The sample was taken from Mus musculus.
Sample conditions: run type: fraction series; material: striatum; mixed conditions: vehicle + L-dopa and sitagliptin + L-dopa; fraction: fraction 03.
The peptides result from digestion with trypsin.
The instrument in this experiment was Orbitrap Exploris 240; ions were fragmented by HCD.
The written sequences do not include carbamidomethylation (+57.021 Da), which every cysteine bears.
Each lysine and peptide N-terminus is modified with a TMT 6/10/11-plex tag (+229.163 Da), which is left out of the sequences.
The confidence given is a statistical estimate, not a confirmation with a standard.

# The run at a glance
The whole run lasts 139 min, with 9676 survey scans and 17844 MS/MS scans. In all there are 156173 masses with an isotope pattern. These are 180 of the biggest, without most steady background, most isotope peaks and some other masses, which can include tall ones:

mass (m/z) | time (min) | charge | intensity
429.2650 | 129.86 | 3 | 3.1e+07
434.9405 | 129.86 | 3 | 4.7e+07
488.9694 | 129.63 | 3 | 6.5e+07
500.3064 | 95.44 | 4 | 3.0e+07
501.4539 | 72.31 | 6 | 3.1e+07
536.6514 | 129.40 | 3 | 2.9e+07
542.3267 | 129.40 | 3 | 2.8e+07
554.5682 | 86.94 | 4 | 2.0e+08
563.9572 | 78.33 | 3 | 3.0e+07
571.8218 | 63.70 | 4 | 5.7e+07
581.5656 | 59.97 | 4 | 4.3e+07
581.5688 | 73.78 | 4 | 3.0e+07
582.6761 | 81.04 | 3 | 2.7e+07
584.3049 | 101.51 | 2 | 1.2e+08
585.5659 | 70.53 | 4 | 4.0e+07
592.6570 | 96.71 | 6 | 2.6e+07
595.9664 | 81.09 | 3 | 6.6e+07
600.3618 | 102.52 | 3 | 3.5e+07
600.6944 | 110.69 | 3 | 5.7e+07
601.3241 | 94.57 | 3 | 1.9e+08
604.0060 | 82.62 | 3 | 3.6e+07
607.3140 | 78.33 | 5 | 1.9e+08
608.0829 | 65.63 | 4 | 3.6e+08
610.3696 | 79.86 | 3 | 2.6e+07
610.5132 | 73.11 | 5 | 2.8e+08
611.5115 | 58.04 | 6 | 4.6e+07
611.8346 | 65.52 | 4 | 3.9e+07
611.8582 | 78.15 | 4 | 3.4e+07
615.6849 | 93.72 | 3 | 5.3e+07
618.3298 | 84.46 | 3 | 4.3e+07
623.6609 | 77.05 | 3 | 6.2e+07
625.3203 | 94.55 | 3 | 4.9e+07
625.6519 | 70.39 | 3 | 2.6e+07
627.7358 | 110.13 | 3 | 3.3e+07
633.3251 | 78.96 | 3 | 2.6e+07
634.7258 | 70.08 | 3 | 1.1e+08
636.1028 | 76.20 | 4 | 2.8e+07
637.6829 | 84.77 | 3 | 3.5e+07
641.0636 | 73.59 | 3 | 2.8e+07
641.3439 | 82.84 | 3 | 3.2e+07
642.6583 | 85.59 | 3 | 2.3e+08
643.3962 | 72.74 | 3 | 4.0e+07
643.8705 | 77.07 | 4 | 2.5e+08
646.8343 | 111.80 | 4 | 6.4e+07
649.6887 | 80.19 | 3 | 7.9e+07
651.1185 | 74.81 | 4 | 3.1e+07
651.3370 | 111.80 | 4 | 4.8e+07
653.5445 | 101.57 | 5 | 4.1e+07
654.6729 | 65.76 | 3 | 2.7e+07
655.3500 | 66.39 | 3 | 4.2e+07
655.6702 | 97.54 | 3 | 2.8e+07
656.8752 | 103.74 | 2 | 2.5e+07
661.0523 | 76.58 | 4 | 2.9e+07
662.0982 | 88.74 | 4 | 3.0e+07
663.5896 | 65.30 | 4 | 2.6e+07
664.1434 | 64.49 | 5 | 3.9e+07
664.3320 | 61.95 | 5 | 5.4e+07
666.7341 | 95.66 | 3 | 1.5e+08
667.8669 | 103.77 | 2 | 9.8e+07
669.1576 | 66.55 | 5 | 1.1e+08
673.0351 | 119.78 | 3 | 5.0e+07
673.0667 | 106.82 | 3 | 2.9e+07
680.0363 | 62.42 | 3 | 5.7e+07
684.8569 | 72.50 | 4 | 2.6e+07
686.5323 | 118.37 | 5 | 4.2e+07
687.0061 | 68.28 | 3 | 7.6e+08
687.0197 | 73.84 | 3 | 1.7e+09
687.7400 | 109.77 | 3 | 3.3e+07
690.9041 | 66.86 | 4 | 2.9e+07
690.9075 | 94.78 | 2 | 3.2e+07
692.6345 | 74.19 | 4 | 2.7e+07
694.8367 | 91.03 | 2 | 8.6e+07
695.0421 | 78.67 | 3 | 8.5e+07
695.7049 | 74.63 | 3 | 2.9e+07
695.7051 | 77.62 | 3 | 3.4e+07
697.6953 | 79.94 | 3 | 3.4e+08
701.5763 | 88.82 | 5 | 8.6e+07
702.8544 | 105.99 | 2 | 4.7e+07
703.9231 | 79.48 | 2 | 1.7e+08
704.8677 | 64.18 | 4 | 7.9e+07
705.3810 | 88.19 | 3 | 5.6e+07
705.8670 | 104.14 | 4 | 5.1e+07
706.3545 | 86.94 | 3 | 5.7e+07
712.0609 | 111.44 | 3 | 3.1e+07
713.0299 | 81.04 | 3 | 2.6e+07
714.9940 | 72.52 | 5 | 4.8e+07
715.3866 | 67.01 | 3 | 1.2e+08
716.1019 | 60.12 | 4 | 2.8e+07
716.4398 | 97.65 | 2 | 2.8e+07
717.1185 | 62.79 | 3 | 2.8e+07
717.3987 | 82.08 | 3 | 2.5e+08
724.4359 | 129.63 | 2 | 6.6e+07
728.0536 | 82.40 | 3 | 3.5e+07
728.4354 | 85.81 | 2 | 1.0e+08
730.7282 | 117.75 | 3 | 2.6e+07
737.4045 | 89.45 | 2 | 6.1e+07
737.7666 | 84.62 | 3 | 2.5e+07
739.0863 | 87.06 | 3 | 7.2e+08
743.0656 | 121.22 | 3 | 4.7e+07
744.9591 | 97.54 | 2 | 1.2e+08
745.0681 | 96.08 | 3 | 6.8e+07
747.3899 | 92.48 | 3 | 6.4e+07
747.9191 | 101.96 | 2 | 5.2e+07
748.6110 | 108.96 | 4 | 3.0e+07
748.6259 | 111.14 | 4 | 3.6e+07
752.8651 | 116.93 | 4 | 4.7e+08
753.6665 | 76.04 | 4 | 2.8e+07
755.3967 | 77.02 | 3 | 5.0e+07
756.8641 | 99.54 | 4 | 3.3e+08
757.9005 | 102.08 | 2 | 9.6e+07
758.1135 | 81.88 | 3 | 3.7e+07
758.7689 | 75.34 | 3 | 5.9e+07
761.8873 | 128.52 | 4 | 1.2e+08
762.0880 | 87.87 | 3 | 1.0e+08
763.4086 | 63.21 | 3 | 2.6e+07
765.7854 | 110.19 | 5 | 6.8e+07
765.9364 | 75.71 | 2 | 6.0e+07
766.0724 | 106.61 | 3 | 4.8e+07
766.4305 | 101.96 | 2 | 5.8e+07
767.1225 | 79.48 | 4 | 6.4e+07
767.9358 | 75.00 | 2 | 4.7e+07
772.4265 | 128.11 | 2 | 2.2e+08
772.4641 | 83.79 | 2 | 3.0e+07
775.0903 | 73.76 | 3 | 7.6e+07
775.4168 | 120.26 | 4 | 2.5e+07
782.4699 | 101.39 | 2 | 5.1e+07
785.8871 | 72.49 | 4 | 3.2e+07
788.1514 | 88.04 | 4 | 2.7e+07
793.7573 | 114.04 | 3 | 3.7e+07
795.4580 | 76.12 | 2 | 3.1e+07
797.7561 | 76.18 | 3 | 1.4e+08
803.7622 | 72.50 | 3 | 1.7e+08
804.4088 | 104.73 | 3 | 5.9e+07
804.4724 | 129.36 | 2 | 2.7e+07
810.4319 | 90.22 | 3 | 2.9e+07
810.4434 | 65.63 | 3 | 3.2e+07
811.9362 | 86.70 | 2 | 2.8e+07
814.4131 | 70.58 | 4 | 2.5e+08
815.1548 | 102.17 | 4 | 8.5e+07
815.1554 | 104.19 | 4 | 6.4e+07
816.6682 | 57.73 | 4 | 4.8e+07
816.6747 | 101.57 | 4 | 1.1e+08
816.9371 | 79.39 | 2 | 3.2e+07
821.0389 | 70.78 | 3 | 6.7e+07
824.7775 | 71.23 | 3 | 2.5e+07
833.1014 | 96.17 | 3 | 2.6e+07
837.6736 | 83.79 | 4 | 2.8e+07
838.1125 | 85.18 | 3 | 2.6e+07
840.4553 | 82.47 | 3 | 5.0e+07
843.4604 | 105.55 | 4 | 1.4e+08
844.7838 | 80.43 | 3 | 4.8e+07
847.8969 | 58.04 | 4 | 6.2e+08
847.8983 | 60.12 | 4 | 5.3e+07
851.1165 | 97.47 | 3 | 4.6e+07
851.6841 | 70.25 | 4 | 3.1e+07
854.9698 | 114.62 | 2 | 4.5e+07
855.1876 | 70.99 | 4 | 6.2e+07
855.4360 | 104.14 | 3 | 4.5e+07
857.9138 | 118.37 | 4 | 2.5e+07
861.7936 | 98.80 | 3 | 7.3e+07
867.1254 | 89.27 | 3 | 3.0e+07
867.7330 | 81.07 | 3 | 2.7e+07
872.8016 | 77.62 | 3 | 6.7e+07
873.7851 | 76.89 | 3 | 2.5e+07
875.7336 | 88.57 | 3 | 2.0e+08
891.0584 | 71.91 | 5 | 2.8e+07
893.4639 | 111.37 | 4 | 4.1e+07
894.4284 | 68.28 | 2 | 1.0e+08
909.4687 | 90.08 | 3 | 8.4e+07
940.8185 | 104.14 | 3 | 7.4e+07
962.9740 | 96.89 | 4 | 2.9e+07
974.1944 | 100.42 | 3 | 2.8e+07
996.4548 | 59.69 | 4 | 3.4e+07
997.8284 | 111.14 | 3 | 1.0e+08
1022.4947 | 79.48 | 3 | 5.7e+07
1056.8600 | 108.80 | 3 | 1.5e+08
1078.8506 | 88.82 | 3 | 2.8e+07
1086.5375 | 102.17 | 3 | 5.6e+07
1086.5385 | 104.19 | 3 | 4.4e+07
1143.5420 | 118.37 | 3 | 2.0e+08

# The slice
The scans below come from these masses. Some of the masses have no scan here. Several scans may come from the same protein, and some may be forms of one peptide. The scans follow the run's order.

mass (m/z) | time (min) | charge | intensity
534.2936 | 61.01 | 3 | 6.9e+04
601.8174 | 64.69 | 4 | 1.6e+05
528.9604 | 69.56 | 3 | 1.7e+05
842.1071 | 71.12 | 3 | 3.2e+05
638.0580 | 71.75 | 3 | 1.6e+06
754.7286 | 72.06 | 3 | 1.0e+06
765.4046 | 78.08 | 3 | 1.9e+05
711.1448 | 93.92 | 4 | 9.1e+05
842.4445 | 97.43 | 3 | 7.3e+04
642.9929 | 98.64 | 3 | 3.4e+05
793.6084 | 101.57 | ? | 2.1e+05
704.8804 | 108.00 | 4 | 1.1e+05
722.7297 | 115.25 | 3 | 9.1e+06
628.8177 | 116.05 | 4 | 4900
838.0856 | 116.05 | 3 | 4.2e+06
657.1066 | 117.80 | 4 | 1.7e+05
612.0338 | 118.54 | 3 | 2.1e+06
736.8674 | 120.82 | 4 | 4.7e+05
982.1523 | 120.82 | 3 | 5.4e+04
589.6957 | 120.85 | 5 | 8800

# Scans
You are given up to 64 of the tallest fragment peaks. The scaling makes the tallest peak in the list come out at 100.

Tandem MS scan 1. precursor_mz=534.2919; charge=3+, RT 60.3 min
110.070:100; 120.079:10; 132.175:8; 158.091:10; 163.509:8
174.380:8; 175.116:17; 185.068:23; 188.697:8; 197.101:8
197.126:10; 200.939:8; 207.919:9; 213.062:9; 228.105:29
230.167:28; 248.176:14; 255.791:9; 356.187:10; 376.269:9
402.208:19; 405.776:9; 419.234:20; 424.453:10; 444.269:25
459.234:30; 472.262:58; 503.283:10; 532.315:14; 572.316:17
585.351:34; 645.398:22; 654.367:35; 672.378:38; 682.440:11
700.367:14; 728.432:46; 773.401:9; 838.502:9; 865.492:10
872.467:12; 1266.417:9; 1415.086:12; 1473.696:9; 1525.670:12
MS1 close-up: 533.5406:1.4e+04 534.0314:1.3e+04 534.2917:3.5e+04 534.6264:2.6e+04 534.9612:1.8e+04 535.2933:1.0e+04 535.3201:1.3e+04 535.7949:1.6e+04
Proposed peptides:
1. GGGAISHM[Oxidation]LLPFR (99%)
Peak labels: 110.070 [imm H] | 120.079 [imm F] | 158.091 [y1-NH3] | 175.116 [y1] | 230.167 [tag ion] | 402.208 [y3-NH3] | 419.234 [y3] | 444.269 [a4] | 472.262 [b4] | 532.315 [y4] | 585.351 [b5] | 645.398 [y5] | 654.367 [b6-H2O] | 672.378 [b6] | 728.432 [y6-CH4SO] | 865.492 [y7-CH4SO]

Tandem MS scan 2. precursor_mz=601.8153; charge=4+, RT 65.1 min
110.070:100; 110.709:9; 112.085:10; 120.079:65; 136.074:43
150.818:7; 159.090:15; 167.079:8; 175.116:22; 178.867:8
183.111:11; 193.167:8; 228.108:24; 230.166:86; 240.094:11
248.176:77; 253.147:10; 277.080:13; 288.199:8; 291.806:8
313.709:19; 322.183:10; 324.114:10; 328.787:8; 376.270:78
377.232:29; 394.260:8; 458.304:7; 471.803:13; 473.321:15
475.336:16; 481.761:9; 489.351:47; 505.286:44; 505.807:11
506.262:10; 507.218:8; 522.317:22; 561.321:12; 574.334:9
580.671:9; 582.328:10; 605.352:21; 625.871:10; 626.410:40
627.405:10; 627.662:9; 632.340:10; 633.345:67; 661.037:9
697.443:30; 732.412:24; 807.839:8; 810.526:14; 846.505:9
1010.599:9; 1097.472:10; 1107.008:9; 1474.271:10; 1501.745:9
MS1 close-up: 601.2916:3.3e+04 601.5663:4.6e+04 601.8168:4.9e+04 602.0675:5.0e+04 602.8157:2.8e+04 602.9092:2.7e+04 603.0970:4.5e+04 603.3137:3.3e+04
Proposed peptides:
1. FQQVQEQM[Oxidation]EAEIAHLK at M+1 (98%)
Peak labels: 110.070 [imm H] | 120.079 [imm F] | 230.166 [tag ion] | 277.080 [int(M[Oxidation]E)] | 313.709 [y3++] | 322.183 [int(IAH)] | 376.270 [y1] | 377.232 [b1] | 489.351 [y2] | 505.286 [b2] | 505.807 [y7++] | 561.321 [y8-H2O++] | 605.352 [a3] | 626.410 [y3] | 633.345 [b3] | 697.443 [y4] | 732.412 [b4] | 810.526 [y5] | 1010.599 [y7]

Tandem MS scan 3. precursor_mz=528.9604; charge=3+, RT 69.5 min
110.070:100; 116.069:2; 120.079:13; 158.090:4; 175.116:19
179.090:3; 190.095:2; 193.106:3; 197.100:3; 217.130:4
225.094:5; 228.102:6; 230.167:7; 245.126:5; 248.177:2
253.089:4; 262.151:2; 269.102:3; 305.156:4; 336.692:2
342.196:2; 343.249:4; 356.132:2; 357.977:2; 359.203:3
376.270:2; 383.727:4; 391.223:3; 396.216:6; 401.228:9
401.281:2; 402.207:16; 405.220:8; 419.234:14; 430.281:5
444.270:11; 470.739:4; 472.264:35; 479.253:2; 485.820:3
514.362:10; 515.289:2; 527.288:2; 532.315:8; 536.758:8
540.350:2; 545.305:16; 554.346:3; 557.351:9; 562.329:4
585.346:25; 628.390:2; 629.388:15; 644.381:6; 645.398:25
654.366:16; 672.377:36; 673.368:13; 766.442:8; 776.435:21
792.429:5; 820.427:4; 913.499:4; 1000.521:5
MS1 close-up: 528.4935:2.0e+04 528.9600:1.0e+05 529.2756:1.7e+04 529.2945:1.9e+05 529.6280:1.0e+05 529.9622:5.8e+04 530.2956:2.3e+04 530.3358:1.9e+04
Compared with scan 1, this peptide measures about 15.99 Da lighter. Recurring here: that scan's b4, b5, b6, y1, y3, y4 and y5.
Proposed peptides:
1. GGGAISHMLLPFR (99%)
Peak labels: 110.070 [imm H] | 120.079 [imm F] | 158.090 [y1-NH3] | 175.116 [y1] | 197.100 [int(SH-CO)] | 225.094 [int(SH)] | 230.167 [tag ion] | 245.126 [int(ML)] | 269.102 [int(HM)] | 305.156 [y2-NH3] | 356.132 [int(SHM)] | 396.216 [b7-H2O++] | 401.228 [b3] | 402.207 [y3-NH3] | 405.220 [b7++] | 419.234 [y3] | 444.270 [a4] | 470.739 [b8++] | 472.264 [b4] | 515.289 [y4-NH3] | 532.315 [y4] | 557.351 [a5] | 585.346 [b5] | 644.381 [a6] | 645.398 [y5] | 654.366 [b6-H2O] | 672.377 [b6] | 776.435 [y6] | 913.499 [y7] | 1000.521 [y8]

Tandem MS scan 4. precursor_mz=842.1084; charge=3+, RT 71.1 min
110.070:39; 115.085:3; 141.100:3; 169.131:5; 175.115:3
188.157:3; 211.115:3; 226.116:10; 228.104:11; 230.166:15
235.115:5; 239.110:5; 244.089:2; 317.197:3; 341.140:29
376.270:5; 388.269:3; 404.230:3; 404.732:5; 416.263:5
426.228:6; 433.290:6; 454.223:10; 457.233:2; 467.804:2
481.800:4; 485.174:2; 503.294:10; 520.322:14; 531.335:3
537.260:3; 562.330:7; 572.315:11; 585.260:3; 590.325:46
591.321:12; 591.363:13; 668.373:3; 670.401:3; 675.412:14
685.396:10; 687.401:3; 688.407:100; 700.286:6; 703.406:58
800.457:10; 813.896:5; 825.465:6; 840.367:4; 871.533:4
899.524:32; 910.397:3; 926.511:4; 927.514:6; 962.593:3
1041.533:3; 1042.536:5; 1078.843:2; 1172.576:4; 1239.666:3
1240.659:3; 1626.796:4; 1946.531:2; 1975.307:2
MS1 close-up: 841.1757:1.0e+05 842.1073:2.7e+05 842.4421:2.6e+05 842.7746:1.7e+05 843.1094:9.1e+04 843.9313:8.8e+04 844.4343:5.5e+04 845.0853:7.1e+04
Proposed peptides:
1. SVSSIPVPQDIMDTHPASGK (99%)
Peak labels: 110.070 [imm H] | 211.115 [int(TH-CO)] | 226.116 [int(PQ)] | 230.166 [tag ion] | 235.115 [int(HP)] | 239.110 [int(TH)] | 244.089 [int(QD)] | 317.197 [b1] | 341.140 [int(PQD)] | 376.270 [y1] | 388.269 [a2] | 404.230 [y6-H2O++] | 416.263 [b2] | 433.290 [y2] | 454.223 [int(PQDI)] | 485.174 [int(MDTH)] | 503.294 [b3] | 520.322 [y3] | 537.260 [int(PVPQD)] | 562.330 [a4] | 572.315 [b4-H2O] | 585.260 [int(PQDIM)] | 590.325 [b4] | 670.401 [y5-H2O] | 675.412 [a5] | 685.396 [b5-H2O] | 688.407 [y5] | 700.286 [int(PQDIMD)] | 703.406 [b5] | 800.457 [b6] | 825.465 [y6] | 871.533 [a7] | 899.524 [b7] | 926.511 [y7] | 1041.533 [y8] | 1172.576 [y9] | 1239.666 [b10] | 1240.659 [b10 isotope]

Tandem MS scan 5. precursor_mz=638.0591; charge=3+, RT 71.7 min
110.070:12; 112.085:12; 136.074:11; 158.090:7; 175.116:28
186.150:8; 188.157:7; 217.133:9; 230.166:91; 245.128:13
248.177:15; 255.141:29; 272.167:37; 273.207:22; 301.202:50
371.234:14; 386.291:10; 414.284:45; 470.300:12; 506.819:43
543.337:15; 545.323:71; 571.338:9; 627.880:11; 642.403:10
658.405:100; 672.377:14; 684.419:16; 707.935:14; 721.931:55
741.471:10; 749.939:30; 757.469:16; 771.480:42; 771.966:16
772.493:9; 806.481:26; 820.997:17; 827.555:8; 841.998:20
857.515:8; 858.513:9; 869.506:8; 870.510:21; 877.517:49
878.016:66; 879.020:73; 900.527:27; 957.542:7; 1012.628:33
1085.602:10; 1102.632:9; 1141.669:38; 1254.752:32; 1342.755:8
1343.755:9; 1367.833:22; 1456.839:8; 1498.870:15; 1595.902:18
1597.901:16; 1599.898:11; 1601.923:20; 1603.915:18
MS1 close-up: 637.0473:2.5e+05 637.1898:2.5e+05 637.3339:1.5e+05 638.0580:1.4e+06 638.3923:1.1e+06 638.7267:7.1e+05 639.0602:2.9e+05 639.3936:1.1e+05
Proposed peptides:
1. AIMLLEGQKVVPR (99%)
Peak labels: 112.085 [imm R-NH3] | 158.090 [y1-NH3] | 175.116 [y1] | 217.133 [int(IM-CO)] | 230.166 [tag ion] | 245.128 [int(IM)] | 255.141 [y2-NH3] | 272.167 [y2] | 273.207 [a1] | 301.202 [b1] | 371.234 [y3] | 386.291 [a2] | 414.284 [b2] | 470.300 [y4] | 506.819 [y7++] | 543.337 [int(GQK)] | 545.323 [b3] | 571.338 [y8++] | 627.880 [y9++] | 642.403 [int(GQKV)] | 658.405 [b4] | 672.377 [int(EGQK)] | 684.419 [y10++] | 721.931 [b9++] | 749.939 [y11++] | 771.480 [b5] | 806.481 [y12++] | 820.997 [b11++] | 827.555 [y5] | 900.527 [b6] | 957.542 [b7] | 1012.628 [y7] | 1085.602 [b8] | 1141.669 [y8] | 1254.752 [y9] | 1367.833 [y10] | 1498.870 [y11]

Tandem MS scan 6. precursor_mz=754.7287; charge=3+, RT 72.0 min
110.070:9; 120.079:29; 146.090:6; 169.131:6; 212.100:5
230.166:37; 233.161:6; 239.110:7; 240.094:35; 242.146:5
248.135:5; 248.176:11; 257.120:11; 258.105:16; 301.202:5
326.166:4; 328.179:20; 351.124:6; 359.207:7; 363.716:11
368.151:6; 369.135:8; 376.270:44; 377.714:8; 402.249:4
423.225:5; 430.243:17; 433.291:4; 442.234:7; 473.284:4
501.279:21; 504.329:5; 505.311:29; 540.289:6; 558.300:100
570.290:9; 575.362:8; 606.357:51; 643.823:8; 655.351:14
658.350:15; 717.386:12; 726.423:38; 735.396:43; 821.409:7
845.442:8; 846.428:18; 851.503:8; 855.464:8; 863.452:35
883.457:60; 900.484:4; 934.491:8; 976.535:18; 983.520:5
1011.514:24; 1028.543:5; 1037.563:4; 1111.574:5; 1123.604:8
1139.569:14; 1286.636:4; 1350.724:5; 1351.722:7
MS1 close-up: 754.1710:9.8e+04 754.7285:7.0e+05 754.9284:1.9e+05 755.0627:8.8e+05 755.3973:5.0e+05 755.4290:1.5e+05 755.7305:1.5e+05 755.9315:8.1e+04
Proposed peptides:
1. AEAGPVEQQFLQETEK (99%)
Peak labels: 120.079 [imm F] | 230.166 [tag ion] | 240.094 [int(EQ-H2O)] | 242.146 [int(LQ)] | 257.120 [int(QQ)] | 258.105 [int(EQ)] | 301.202 [b1] | 326.166 [int(PVE)] | 376.270 [y1] | 402.249 [a2] | 423.225 [y5-H2O++] | 430.243 [b2] | 473.284 [a3] | 501.279 [b3] | 505.311 [y2] | 540.289 [b4-H2O] | 558.300 [b4] | 606.357 [y3] | 655.351 [b5] | 717.386 [y4-H2O] | 735.396 [y4] | 845.442 [y5-H2O] | 846.428 [y5-NH3] | 855.464 [a7] | 863.452 [y5] | 883.457 [b7] | 976.535 [y6] | 983.520 [a8] | 1011.514 [b8] | 1111.574 [a9] | 1123.604 [y7] | 1139.569 [b9] | 1286.636 [b10]

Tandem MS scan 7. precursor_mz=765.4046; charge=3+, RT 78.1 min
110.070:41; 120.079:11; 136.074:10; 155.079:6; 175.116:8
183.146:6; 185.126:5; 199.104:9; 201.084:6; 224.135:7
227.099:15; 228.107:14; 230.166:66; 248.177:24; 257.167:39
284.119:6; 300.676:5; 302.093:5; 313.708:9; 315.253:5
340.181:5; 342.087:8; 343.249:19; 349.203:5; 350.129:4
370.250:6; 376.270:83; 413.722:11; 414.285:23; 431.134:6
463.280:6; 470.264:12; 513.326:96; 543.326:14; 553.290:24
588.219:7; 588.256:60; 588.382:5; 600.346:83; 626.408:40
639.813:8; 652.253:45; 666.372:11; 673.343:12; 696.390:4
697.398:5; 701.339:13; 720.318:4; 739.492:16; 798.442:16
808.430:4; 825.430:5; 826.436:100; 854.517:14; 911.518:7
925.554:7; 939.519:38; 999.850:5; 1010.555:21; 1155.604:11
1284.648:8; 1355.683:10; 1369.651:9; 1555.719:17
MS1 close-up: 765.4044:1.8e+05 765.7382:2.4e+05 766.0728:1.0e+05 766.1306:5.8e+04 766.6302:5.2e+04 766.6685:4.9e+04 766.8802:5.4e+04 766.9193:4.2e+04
Proposed peptides:
1. LAQ[Deamidated]GPELAEDDADLLHK (99%)
Peak labels: 110.070 [imm H] | 155.079 [int(GP)] | 185.126 [int(LA)] | 199.104 [int(PE-CO)] | 201.084 [int(AQ[Deamidated])] | 227.099 [int(PE)] | 230.166 [tag ion] | 257.167 [y2++] | 284.119 [int(Q[Deamidated]GP)] | 302.093 [int(DDA)] | 313.708 [y3++] | 315.253 [a1] | 340.181 [int(PEL)] | 343.249 [b1] | 370.250 [y4++] | 376.270 [y1] | 414.285 [b2] | 431.134 [int(AEDD)] | 463.280 [y6++] | 513.326 [y2] | 543.326 [b3] | 600.346 [b4] | 626.408 [y3] | 697.398 [b5] | 739.492 [y4] | 798.442 [a6] | 808.430 [b6-H2O] | 826.436 [b6] | 854.517 [y5] | 925.554 [y6] | 939.519 [b7] | 1010.555 [b8] | 1155.604 [y8] | 1284.648 [y9] | 1355.683 [y10] | 1369.651 [b11] | 1555.719 [b13]

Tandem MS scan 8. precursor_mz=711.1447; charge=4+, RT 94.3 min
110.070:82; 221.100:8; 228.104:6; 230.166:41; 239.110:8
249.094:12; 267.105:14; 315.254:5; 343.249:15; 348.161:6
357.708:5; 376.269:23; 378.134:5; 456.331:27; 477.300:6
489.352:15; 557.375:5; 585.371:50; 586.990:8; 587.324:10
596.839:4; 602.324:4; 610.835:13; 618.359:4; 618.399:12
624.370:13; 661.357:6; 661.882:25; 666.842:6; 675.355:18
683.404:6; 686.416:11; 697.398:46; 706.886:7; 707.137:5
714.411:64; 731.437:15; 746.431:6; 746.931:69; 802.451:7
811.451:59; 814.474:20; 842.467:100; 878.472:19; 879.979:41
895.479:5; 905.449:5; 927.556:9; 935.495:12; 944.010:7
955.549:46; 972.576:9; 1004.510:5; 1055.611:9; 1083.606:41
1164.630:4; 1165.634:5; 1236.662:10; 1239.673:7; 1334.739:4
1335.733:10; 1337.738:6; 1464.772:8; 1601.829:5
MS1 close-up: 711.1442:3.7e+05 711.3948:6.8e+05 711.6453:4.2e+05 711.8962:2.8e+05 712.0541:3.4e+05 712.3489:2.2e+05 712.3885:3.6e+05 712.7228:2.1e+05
Proposed peptides:
1. LLEEQLQHEVASKMEELK (99%)
Peak labels: 110.070 [imm H] | 230.166 [tag ion] | 239.110 [int(HE-CO)] | 249.094 [int(HE-H2O)] | 267.105 [int(HE)] | 315.254 [a1] | 343.249 [b1] | 376.269 [y1] | 456.331 [b2] | 489.352 [y2] | 557.375 [a3] | 585.371 [b3] | 586.990 [y11+++] | 587.324 [y11+++ isotope] | 602.324 [b8-NH3++] | 610.835 [b8++] | 618.359 [y6++] | 661.882 [y7++] | 666.842 [b9-NH3++] | 675.355 [b9++] | 686.416 [a4] | 697.398 [y8++] | 706.886 [prec-NH3++++] | 707.137 [prec-NH3++++ isotope] | 714.411 [b4] | 746.931 [y9++] | 802.451 [y10-H2O++] | 811.451 [y10++] | 814.474 [a5] | 842.467 [b5] | 878.472 [y5] | 879.979 [y11++] | 927.556 [a6] | 935.495 [y12-NH3++] | 944.010 [y12++] | 955.549 [b6] | 1055.611 [a7] | 1083.606 [b7]

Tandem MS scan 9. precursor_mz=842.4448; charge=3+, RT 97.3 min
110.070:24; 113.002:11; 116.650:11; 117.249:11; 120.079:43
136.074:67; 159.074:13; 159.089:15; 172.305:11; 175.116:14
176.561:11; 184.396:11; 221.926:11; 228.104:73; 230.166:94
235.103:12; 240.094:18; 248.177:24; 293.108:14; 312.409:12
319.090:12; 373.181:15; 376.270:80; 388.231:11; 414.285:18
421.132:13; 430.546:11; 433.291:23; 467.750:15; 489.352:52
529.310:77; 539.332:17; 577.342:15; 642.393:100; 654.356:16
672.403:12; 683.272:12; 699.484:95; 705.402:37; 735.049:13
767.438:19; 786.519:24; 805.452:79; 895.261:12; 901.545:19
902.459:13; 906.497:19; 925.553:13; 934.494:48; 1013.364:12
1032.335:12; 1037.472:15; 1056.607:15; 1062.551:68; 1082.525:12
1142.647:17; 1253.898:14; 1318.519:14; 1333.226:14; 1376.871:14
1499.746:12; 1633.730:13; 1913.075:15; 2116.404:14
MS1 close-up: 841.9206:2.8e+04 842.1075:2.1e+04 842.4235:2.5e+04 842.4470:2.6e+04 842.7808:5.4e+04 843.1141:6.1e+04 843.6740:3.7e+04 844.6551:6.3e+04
Proposed peptides:
1. AIDIYEQVGTSAM[Oxidation]DSPLLK (99%)
Peak labels: 136.074 [imm Y] | 159.074 [int(GT)] | 230.166 [tag ion] | 293.108 [int(YE)] | 376.270 [y1] | 414.285 [b2] | 421.132 [int(SAM[Oxidation]D)] | 489.352 [y2] | 529.310 [b3] | 642.393 [b4] | 699.484 [y4] | 786.519 [y5] | 805.452 [b5] | 901.545 [y6] | 906.497 [a6] | 934.494 [b6] | 1062.551 [b7] | 1142.647 [y9-CH4SO]

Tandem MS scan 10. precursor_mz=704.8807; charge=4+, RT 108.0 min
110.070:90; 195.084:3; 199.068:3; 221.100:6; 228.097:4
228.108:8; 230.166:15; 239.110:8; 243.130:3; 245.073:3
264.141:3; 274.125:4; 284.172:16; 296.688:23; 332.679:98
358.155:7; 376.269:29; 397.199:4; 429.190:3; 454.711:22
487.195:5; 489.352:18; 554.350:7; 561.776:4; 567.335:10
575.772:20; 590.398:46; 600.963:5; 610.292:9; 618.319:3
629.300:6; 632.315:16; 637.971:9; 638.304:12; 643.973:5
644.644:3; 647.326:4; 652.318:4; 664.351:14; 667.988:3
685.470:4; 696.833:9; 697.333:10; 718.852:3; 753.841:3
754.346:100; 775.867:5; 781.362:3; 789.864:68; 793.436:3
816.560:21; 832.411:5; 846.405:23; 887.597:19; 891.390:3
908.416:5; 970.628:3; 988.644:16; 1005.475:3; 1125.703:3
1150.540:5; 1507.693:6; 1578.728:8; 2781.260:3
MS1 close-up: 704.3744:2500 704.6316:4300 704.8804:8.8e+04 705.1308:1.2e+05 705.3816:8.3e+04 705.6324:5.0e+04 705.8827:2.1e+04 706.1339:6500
Proposed peptides:
1. RYN[Deamidated]EDLELEDAIHTAILTLK (99%)
Peak labels: 110.070 [imm H] | 221.100 [int(HT-H2O)] | 230.166 [tag ion] | 239.110 [int(HT)] | 243.130 [int(LE)] | 245.073 [int(N[Deamidated]E)] | 332.679 [b3++] | 358.155 [int(EDL)] | 376.269 [y1] | 397.199 [b4++] | 429.190 [int(LEDA)] | 454.711 [b5++] | 487.195 [int(EDLE)] | 489.352 [y2] | 554.350 [y8-H2O++] | 575.772 [b7++] | 590.398 [y3] | 610.292 [b13+++] | 632.315 [b8++] | 643.973 [b14+++] | 647.326 [b3-NH3] | 664.351 [b3] | 685.470 [y4-H2O] | 696.833 [b9++] | 697.333 [b9++ isotope] | 754.346 [b10++] | 789.864 [b11++] | 816.560 [y5] | 846.405 [b12++] | 887.597 [y6] | 891.390 [b5-NH3] | 908.416 [b5] | 970.628 [y7-H2O] | 988.644 [y7] | 1125.703 [y8] | 1150.540 [b7] | 1507.693 [b10] | 1578.728 [b11]

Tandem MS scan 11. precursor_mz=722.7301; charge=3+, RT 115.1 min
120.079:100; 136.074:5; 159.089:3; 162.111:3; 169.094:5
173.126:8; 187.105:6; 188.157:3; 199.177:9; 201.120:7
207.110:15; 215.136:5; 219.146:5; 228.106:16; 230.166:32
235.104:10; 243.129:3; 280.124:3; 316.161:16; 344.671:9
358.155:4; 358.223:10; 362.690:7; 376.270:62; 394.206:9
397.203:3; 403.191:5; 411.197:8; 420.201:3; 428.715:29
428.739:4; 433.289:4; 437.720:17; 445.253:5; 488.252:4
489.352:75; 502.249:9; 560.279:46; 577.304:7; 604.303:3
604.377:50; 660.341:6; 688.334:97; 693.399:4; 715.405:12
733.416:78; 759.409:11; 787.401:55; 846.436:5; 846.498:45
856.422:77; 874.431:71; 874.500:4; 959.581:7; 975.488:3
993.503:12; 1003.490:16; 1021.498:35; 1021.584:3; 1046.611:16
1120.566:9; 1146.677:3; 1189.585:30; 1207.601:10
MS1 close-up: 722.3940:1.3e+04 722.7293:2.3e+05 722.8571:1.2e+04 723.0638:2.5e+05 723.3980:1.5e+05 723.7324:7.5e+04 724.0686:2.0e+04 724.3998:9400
Proposed peptides:
1. QSDQVSFVSLIEDLK (99%)
Peak labels: 120.079 [imm F] | 169.094 [int(VS-H2O)] | 173.126 [int(SL-CO)] | 187.105 [int(VS)] | 201.120 [int(SL)] | 207.110 [int(SF-CO)] | 215.136 [int(IE-CO)] | 230.166 [tag ion] | 235.104 [int(SF)] | 243.129 [int(IE)] | 358.155 [int(IED)] | 358.223 [b1] | 376.270 [y1] | 445.253 [b2] | 489.352 [y2] | 560.279 [b3] | 604.377 [y3] | 660.341 [a4] | 688.334 [b4] | 715.405 [y4-H2O] | 733.416 [y4] | 759.409 [a5] | 787.401 [b5] | 846.436 [a6] | 846.498 [y5] | 856.422 [b6-H2O] | 874.431 [b6] | 959.581 [y6] | 993.503 [a7] | 1003.490 [b7-H2O] | 1021.498 [b7] | 1046.611 [y7] | 1120.566 [b8] | 1189.585 [b9-H2O] | 1207.601 [b9]

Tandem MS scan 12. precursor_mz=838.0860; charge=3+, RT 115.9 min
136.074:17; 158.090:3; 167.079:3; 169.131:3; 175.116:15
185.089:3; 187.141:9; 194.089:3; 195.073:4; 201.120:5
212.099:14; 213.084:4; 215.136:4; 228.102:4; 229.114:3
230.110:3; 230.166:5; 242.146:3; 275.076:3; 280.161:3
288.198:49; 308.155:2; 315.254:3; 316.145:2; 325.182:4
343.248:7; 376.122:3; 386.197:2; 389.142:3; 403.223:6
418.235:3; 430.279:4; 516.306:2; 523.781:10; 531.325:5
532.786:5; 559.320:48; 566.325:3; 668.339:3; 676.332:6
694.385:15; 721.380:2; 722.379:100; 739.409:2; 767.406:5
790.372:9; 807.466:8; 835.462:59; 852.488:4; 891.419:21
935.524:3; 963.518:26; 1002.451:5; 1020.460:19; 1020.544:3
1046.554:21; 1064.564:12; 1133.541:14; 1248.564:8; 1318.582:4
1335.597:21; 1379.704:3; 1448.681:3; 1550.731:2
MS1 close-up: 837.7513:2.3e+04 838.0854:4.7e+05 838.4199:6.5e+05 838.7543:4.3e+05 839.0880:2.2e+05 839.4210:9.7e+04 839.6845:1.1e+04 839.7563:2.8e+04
Proposed peptides:
1. ISEYLQTISDLETNCLDLR (99%)
Peak labels: 136.074 [imm Y] | 158.090 [y1-NH3] | 175.116 [y1] | 187.141 [int(TI-CO)] | 201.120 [int(IS)] | 212.099 [int(QT-H2O)] | 215.136 [int(TI)] | 229.114 [int(DL)] | 230.110 [int(QT)] | 230.166 [tag ion] | 242.146 [int(LQ)] | 275.076 [int(NC)] | 288.198 [y2] | 315.254 [a1] | 316.145 [int(ISD)] | 343.248 [b1] | 376.122 [int(TNC)] | 386.197 [y3-NH3] | 389.142 [int(CLD)] | 403.223 [y3] | 430.279 [b2] | 516.306 [y4] | 531.325 [a3] | 559.320 [b3] | 676.332 [y5] | 694.385 [a4] | 722.379 [b4] | 790.372 [y6] | 807.466 [a5] | 835.462 [b5] | 891.419 [y7] | 935.524 [a6] | 963.518 [b6] | 1002.451 [y8-H2O] | 1020.460 [y8] | 1046.554 [b7-H2O] | 1064.564 [b7] | 1133.541 [y9] | 1248.564 [y10] | 1318.582 [y11-NH3] | 1335.597 [y11] | 1379.704 [b10] | 1448.681 [y12]

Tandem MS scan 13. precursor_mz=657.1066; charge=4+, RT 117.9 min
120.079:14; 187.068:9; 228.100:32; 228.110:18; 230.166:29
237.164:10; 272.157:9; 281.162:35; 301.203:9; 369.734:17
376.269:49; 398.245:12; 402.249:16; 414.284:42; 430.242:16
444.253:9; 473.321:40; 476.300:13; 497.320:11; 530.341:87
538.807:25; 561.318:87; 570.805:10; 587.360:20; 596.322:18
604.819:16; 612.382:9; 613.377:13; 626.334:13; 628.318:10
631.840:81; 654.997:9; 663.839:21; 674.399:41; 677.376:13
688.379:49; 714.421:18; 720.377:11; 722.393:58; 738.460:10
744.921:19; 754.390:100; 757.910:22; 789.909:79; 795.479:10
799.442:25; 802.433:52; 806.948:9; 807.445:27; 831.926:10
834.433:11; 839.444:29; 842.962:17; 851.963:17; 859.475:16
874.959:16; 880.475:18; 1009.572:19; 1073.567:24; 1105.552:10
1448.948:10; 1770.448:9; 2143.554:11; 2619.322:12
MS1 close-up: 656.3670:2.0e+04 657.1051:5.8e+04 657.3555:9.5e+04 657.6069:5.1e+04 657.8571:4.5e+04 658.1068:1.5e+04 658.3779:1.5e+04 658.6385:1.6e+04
Proposed peptides: not identified

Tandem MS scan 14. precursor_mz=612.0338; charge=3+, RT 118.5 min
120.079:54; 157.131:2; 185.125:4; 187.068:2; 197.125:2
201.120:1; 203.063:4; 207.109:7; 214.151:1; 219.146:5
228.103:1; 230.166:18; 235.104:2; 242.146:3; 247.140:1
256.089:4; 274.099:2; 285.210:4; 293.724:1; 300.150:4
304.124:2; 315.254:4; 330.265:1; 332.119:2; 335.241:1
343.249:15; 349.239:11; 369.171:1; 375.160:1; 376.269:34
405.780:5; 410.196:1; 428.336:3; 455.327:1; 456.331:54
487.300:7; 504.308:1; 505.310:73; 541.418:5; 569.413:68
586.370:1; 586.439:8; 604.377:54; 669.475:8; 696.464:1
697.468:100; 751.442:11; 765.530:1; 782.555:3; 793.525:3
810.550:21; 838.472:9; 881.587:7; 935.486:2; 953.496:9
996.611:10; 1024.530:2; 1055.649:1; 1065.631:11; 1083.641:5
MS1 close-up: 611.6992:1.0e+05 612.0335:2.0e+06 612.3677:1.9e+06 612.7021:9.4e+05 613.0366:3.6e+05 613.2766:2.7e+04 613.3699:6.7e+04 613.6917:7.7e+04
Proposed peptides:
1. LLIQLADSFVEK (99%)
Peak labels: 120.079 [imm F] | 157.131 [int(LA-CO)] | 185.125 [int(LA)] | 187.068 [int(AD)] | 203.063 [int(DS)] | 207.109 [int(SF-CO)] | 214.151 [int(IQ-CO)] | 219.146 [int(FV-CO)] | 230.166 [tag ion] | 235.104 [int(SF)] | 242.146 [int(IQ)] | 247.140 [int(FV)] | 256.089 [int(ADS-H2O)] | 274.099 [int(ADS)] | 300.150 [int(LAD)] | 315.254 [a1] | 343.249 [b1] | 376.269 [y1] | 428.336 [a2] | 456.331 [b2] | 487.300 [y2-H2O] | 505.310 [y2] | 541.418 [a3] | 569.413 [b3] | 586.370 [y3-H2O] | 604.377 [y3] | 669.475 [a4] | 697.468 [b4] | 751.442 [y4] | 782.555 [a5] | 793.525 [b5-NH3] | 810.550 [b5] | 838.472 [y5] | 881.587 [b6] | 935.486 [y6-H2O] | 953.496 [y6] | 996.611 [b7] | 1024.530 [y7] | 1055.649 [a8] | 1065.631 [b8-H2O] | 1083.641 [b8]

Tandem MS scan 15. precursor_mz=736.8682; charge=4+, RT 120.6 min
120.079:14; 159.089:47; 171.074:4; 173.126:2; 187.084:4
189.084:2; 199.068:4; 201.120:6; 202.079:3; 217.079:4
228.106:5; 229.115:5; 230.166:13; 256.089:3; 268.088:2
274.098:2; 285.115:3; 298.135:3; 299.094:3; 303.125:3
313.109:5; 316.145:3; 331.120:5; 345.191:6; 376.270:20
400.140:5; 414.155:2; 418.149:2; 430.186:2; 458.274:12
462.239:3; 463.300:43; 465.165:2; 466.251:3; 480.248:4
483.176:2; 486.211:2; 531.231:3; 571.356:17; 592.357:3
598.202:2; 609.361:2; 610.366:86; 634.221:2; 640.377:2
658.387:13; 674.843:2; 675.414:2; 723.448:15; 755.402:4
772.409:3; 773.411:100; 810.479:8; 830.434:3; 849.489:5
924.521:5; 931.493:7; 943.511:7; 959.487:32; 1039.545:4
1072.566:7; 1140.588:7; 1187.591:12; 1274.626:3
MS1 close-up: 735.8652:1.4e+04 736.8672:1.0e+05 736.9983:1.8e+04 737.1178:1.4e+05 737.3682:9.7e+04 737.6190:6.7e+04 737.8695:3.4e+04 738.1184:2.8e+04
Proposed peptides:
1. DLLSDWLDSTGGSEVTDNSIFSK (99%)
Peak labels: 120.079 [imm F] | 159.089 [imm W] | 171.074 [int(ST-H2O)] | 173.126 [int(LS-CO)] | 189.084 [int(ST)] | 199.068 [int(SE-H2O)] | 201.120 [int(LS)] | 202.079 [int(NS)] | 217.079 [int(SE)] | 229.115 [int(LD)] | 230.166 [tag ion] | 256.089 [int(GSE-H2O)] | 274.098 [int(GSE)] | 298.135 [int(LSD-H2O)] | 303.125 [int(STGG)] | 313.109 [int(TDN-H2O)] | 316.145 [int(LSD)] | 331.120 [int(TDN)] | 345.191 [b1] | 376.270 [y1] | 418.149 [int(TDNS)] | 430.186 [int(VTDN)] | 458.274 [b2] | 463.300 [y2] | 571.356 [b3] | 592.357 [y3-H2O] | 610.366 [y3] | 640.377 [b4-H2O] | 658.387 [b4] | 723.448 [y4] | 755.402 [b5-H2O] | 773.411 [b5] | 810.479 [y5] | 924.521 [y6] | 931.493 [a6] | 959.487 [b6] | 1039.545 [y7] | 1072.566 [b7] | 1140.588 [y8] | 1187.591 [b8] | 1274.626 [b9]

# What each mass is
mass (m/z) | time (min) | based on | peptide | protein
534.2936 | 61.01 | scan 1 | GGGAISHM[Oxidation]LLPFR | Sdr39u1
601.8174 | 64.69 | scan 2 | FQQVQEQM[Oxidation]EAEIAHLK at M+1 | Ktn1
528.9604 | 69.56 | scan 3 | GGGAISHMLLPFR | Sdr39u1
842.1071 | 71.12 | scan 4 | SVSSIPVPQDIMDTHPASGK | Atg16l1
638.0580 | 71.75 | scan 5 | AIMLLEGQKVVPR | Sdr39u1
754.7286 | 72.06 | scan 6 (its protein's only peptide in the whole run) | AEAGPVEQQFLQETEK | Akap9 (rests on one peptide)
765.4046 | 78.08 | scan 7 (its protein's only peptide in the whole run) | LAQ[Deamidated]GPELAEDDADLLHK | Wasf1 (rests on one peptide)
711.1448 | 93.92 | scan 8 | LLEEQLQHEVASKMEELK | Ktn1
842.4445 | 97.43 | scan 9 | AIDIYEQVGTSAM[Oxidation]DSPLLK | Napa
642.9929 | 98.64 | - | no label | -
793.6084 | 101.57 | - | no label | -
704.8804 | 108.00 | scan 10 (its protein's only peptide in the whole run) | RYN[Deamidated]EDLELEDAIHTAILTLK | Psma2 (rests on one peptide)
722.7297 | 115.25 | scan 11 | QSDQVSFVSLIEDLK | Ktn1
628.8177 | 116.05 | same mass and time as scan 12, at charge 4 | ISEYLQTISDLETNCLDLR | Atg16l1
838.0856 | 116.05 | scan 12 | ISEYLQTISDLETNCLDLR | Atg16l1
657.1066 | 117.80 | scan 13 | no label | -
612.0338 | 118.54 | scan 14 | LLIQLADSFVEK | Kalrn
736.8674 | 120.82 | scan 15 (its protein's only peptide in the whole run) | DLLSDWLDSTGGSEVTDNSIFSK | Cars1 (rests on one peptide)
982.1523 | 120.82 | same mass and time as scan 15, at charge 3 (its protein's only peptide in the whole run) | DLLSDWLDSTGGSEVTDNSIFSK | Cars1 (rests on one peptide)
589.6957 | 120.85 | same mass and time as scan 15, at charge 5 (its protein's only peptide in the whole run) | DLLSDWLDSTGGSEVTDNSIFSK | Cars1 (rests on one peptide)

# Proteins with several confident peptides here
- Scans 1, 3 and 5: 2 peptides of Epimerase family protein SDR39U1 (Sdr39u1, Q5M8N4). These scans cover residues 164-176 and 258-270 of its 293 residues.
- Scans 2, 8 and 11: 3 peptides of Kinectin (Ktn1, Q61595). These scans cover residues 411-426, 687-704 and 789-803 of its 1327 residues.
- Scans 4 and 12: 2 peptides of Autophagy-related protein 16-1 (Atg16l1, Q8C0J2). These scans cover residues 131-149 and 287-306 of its 607 residues.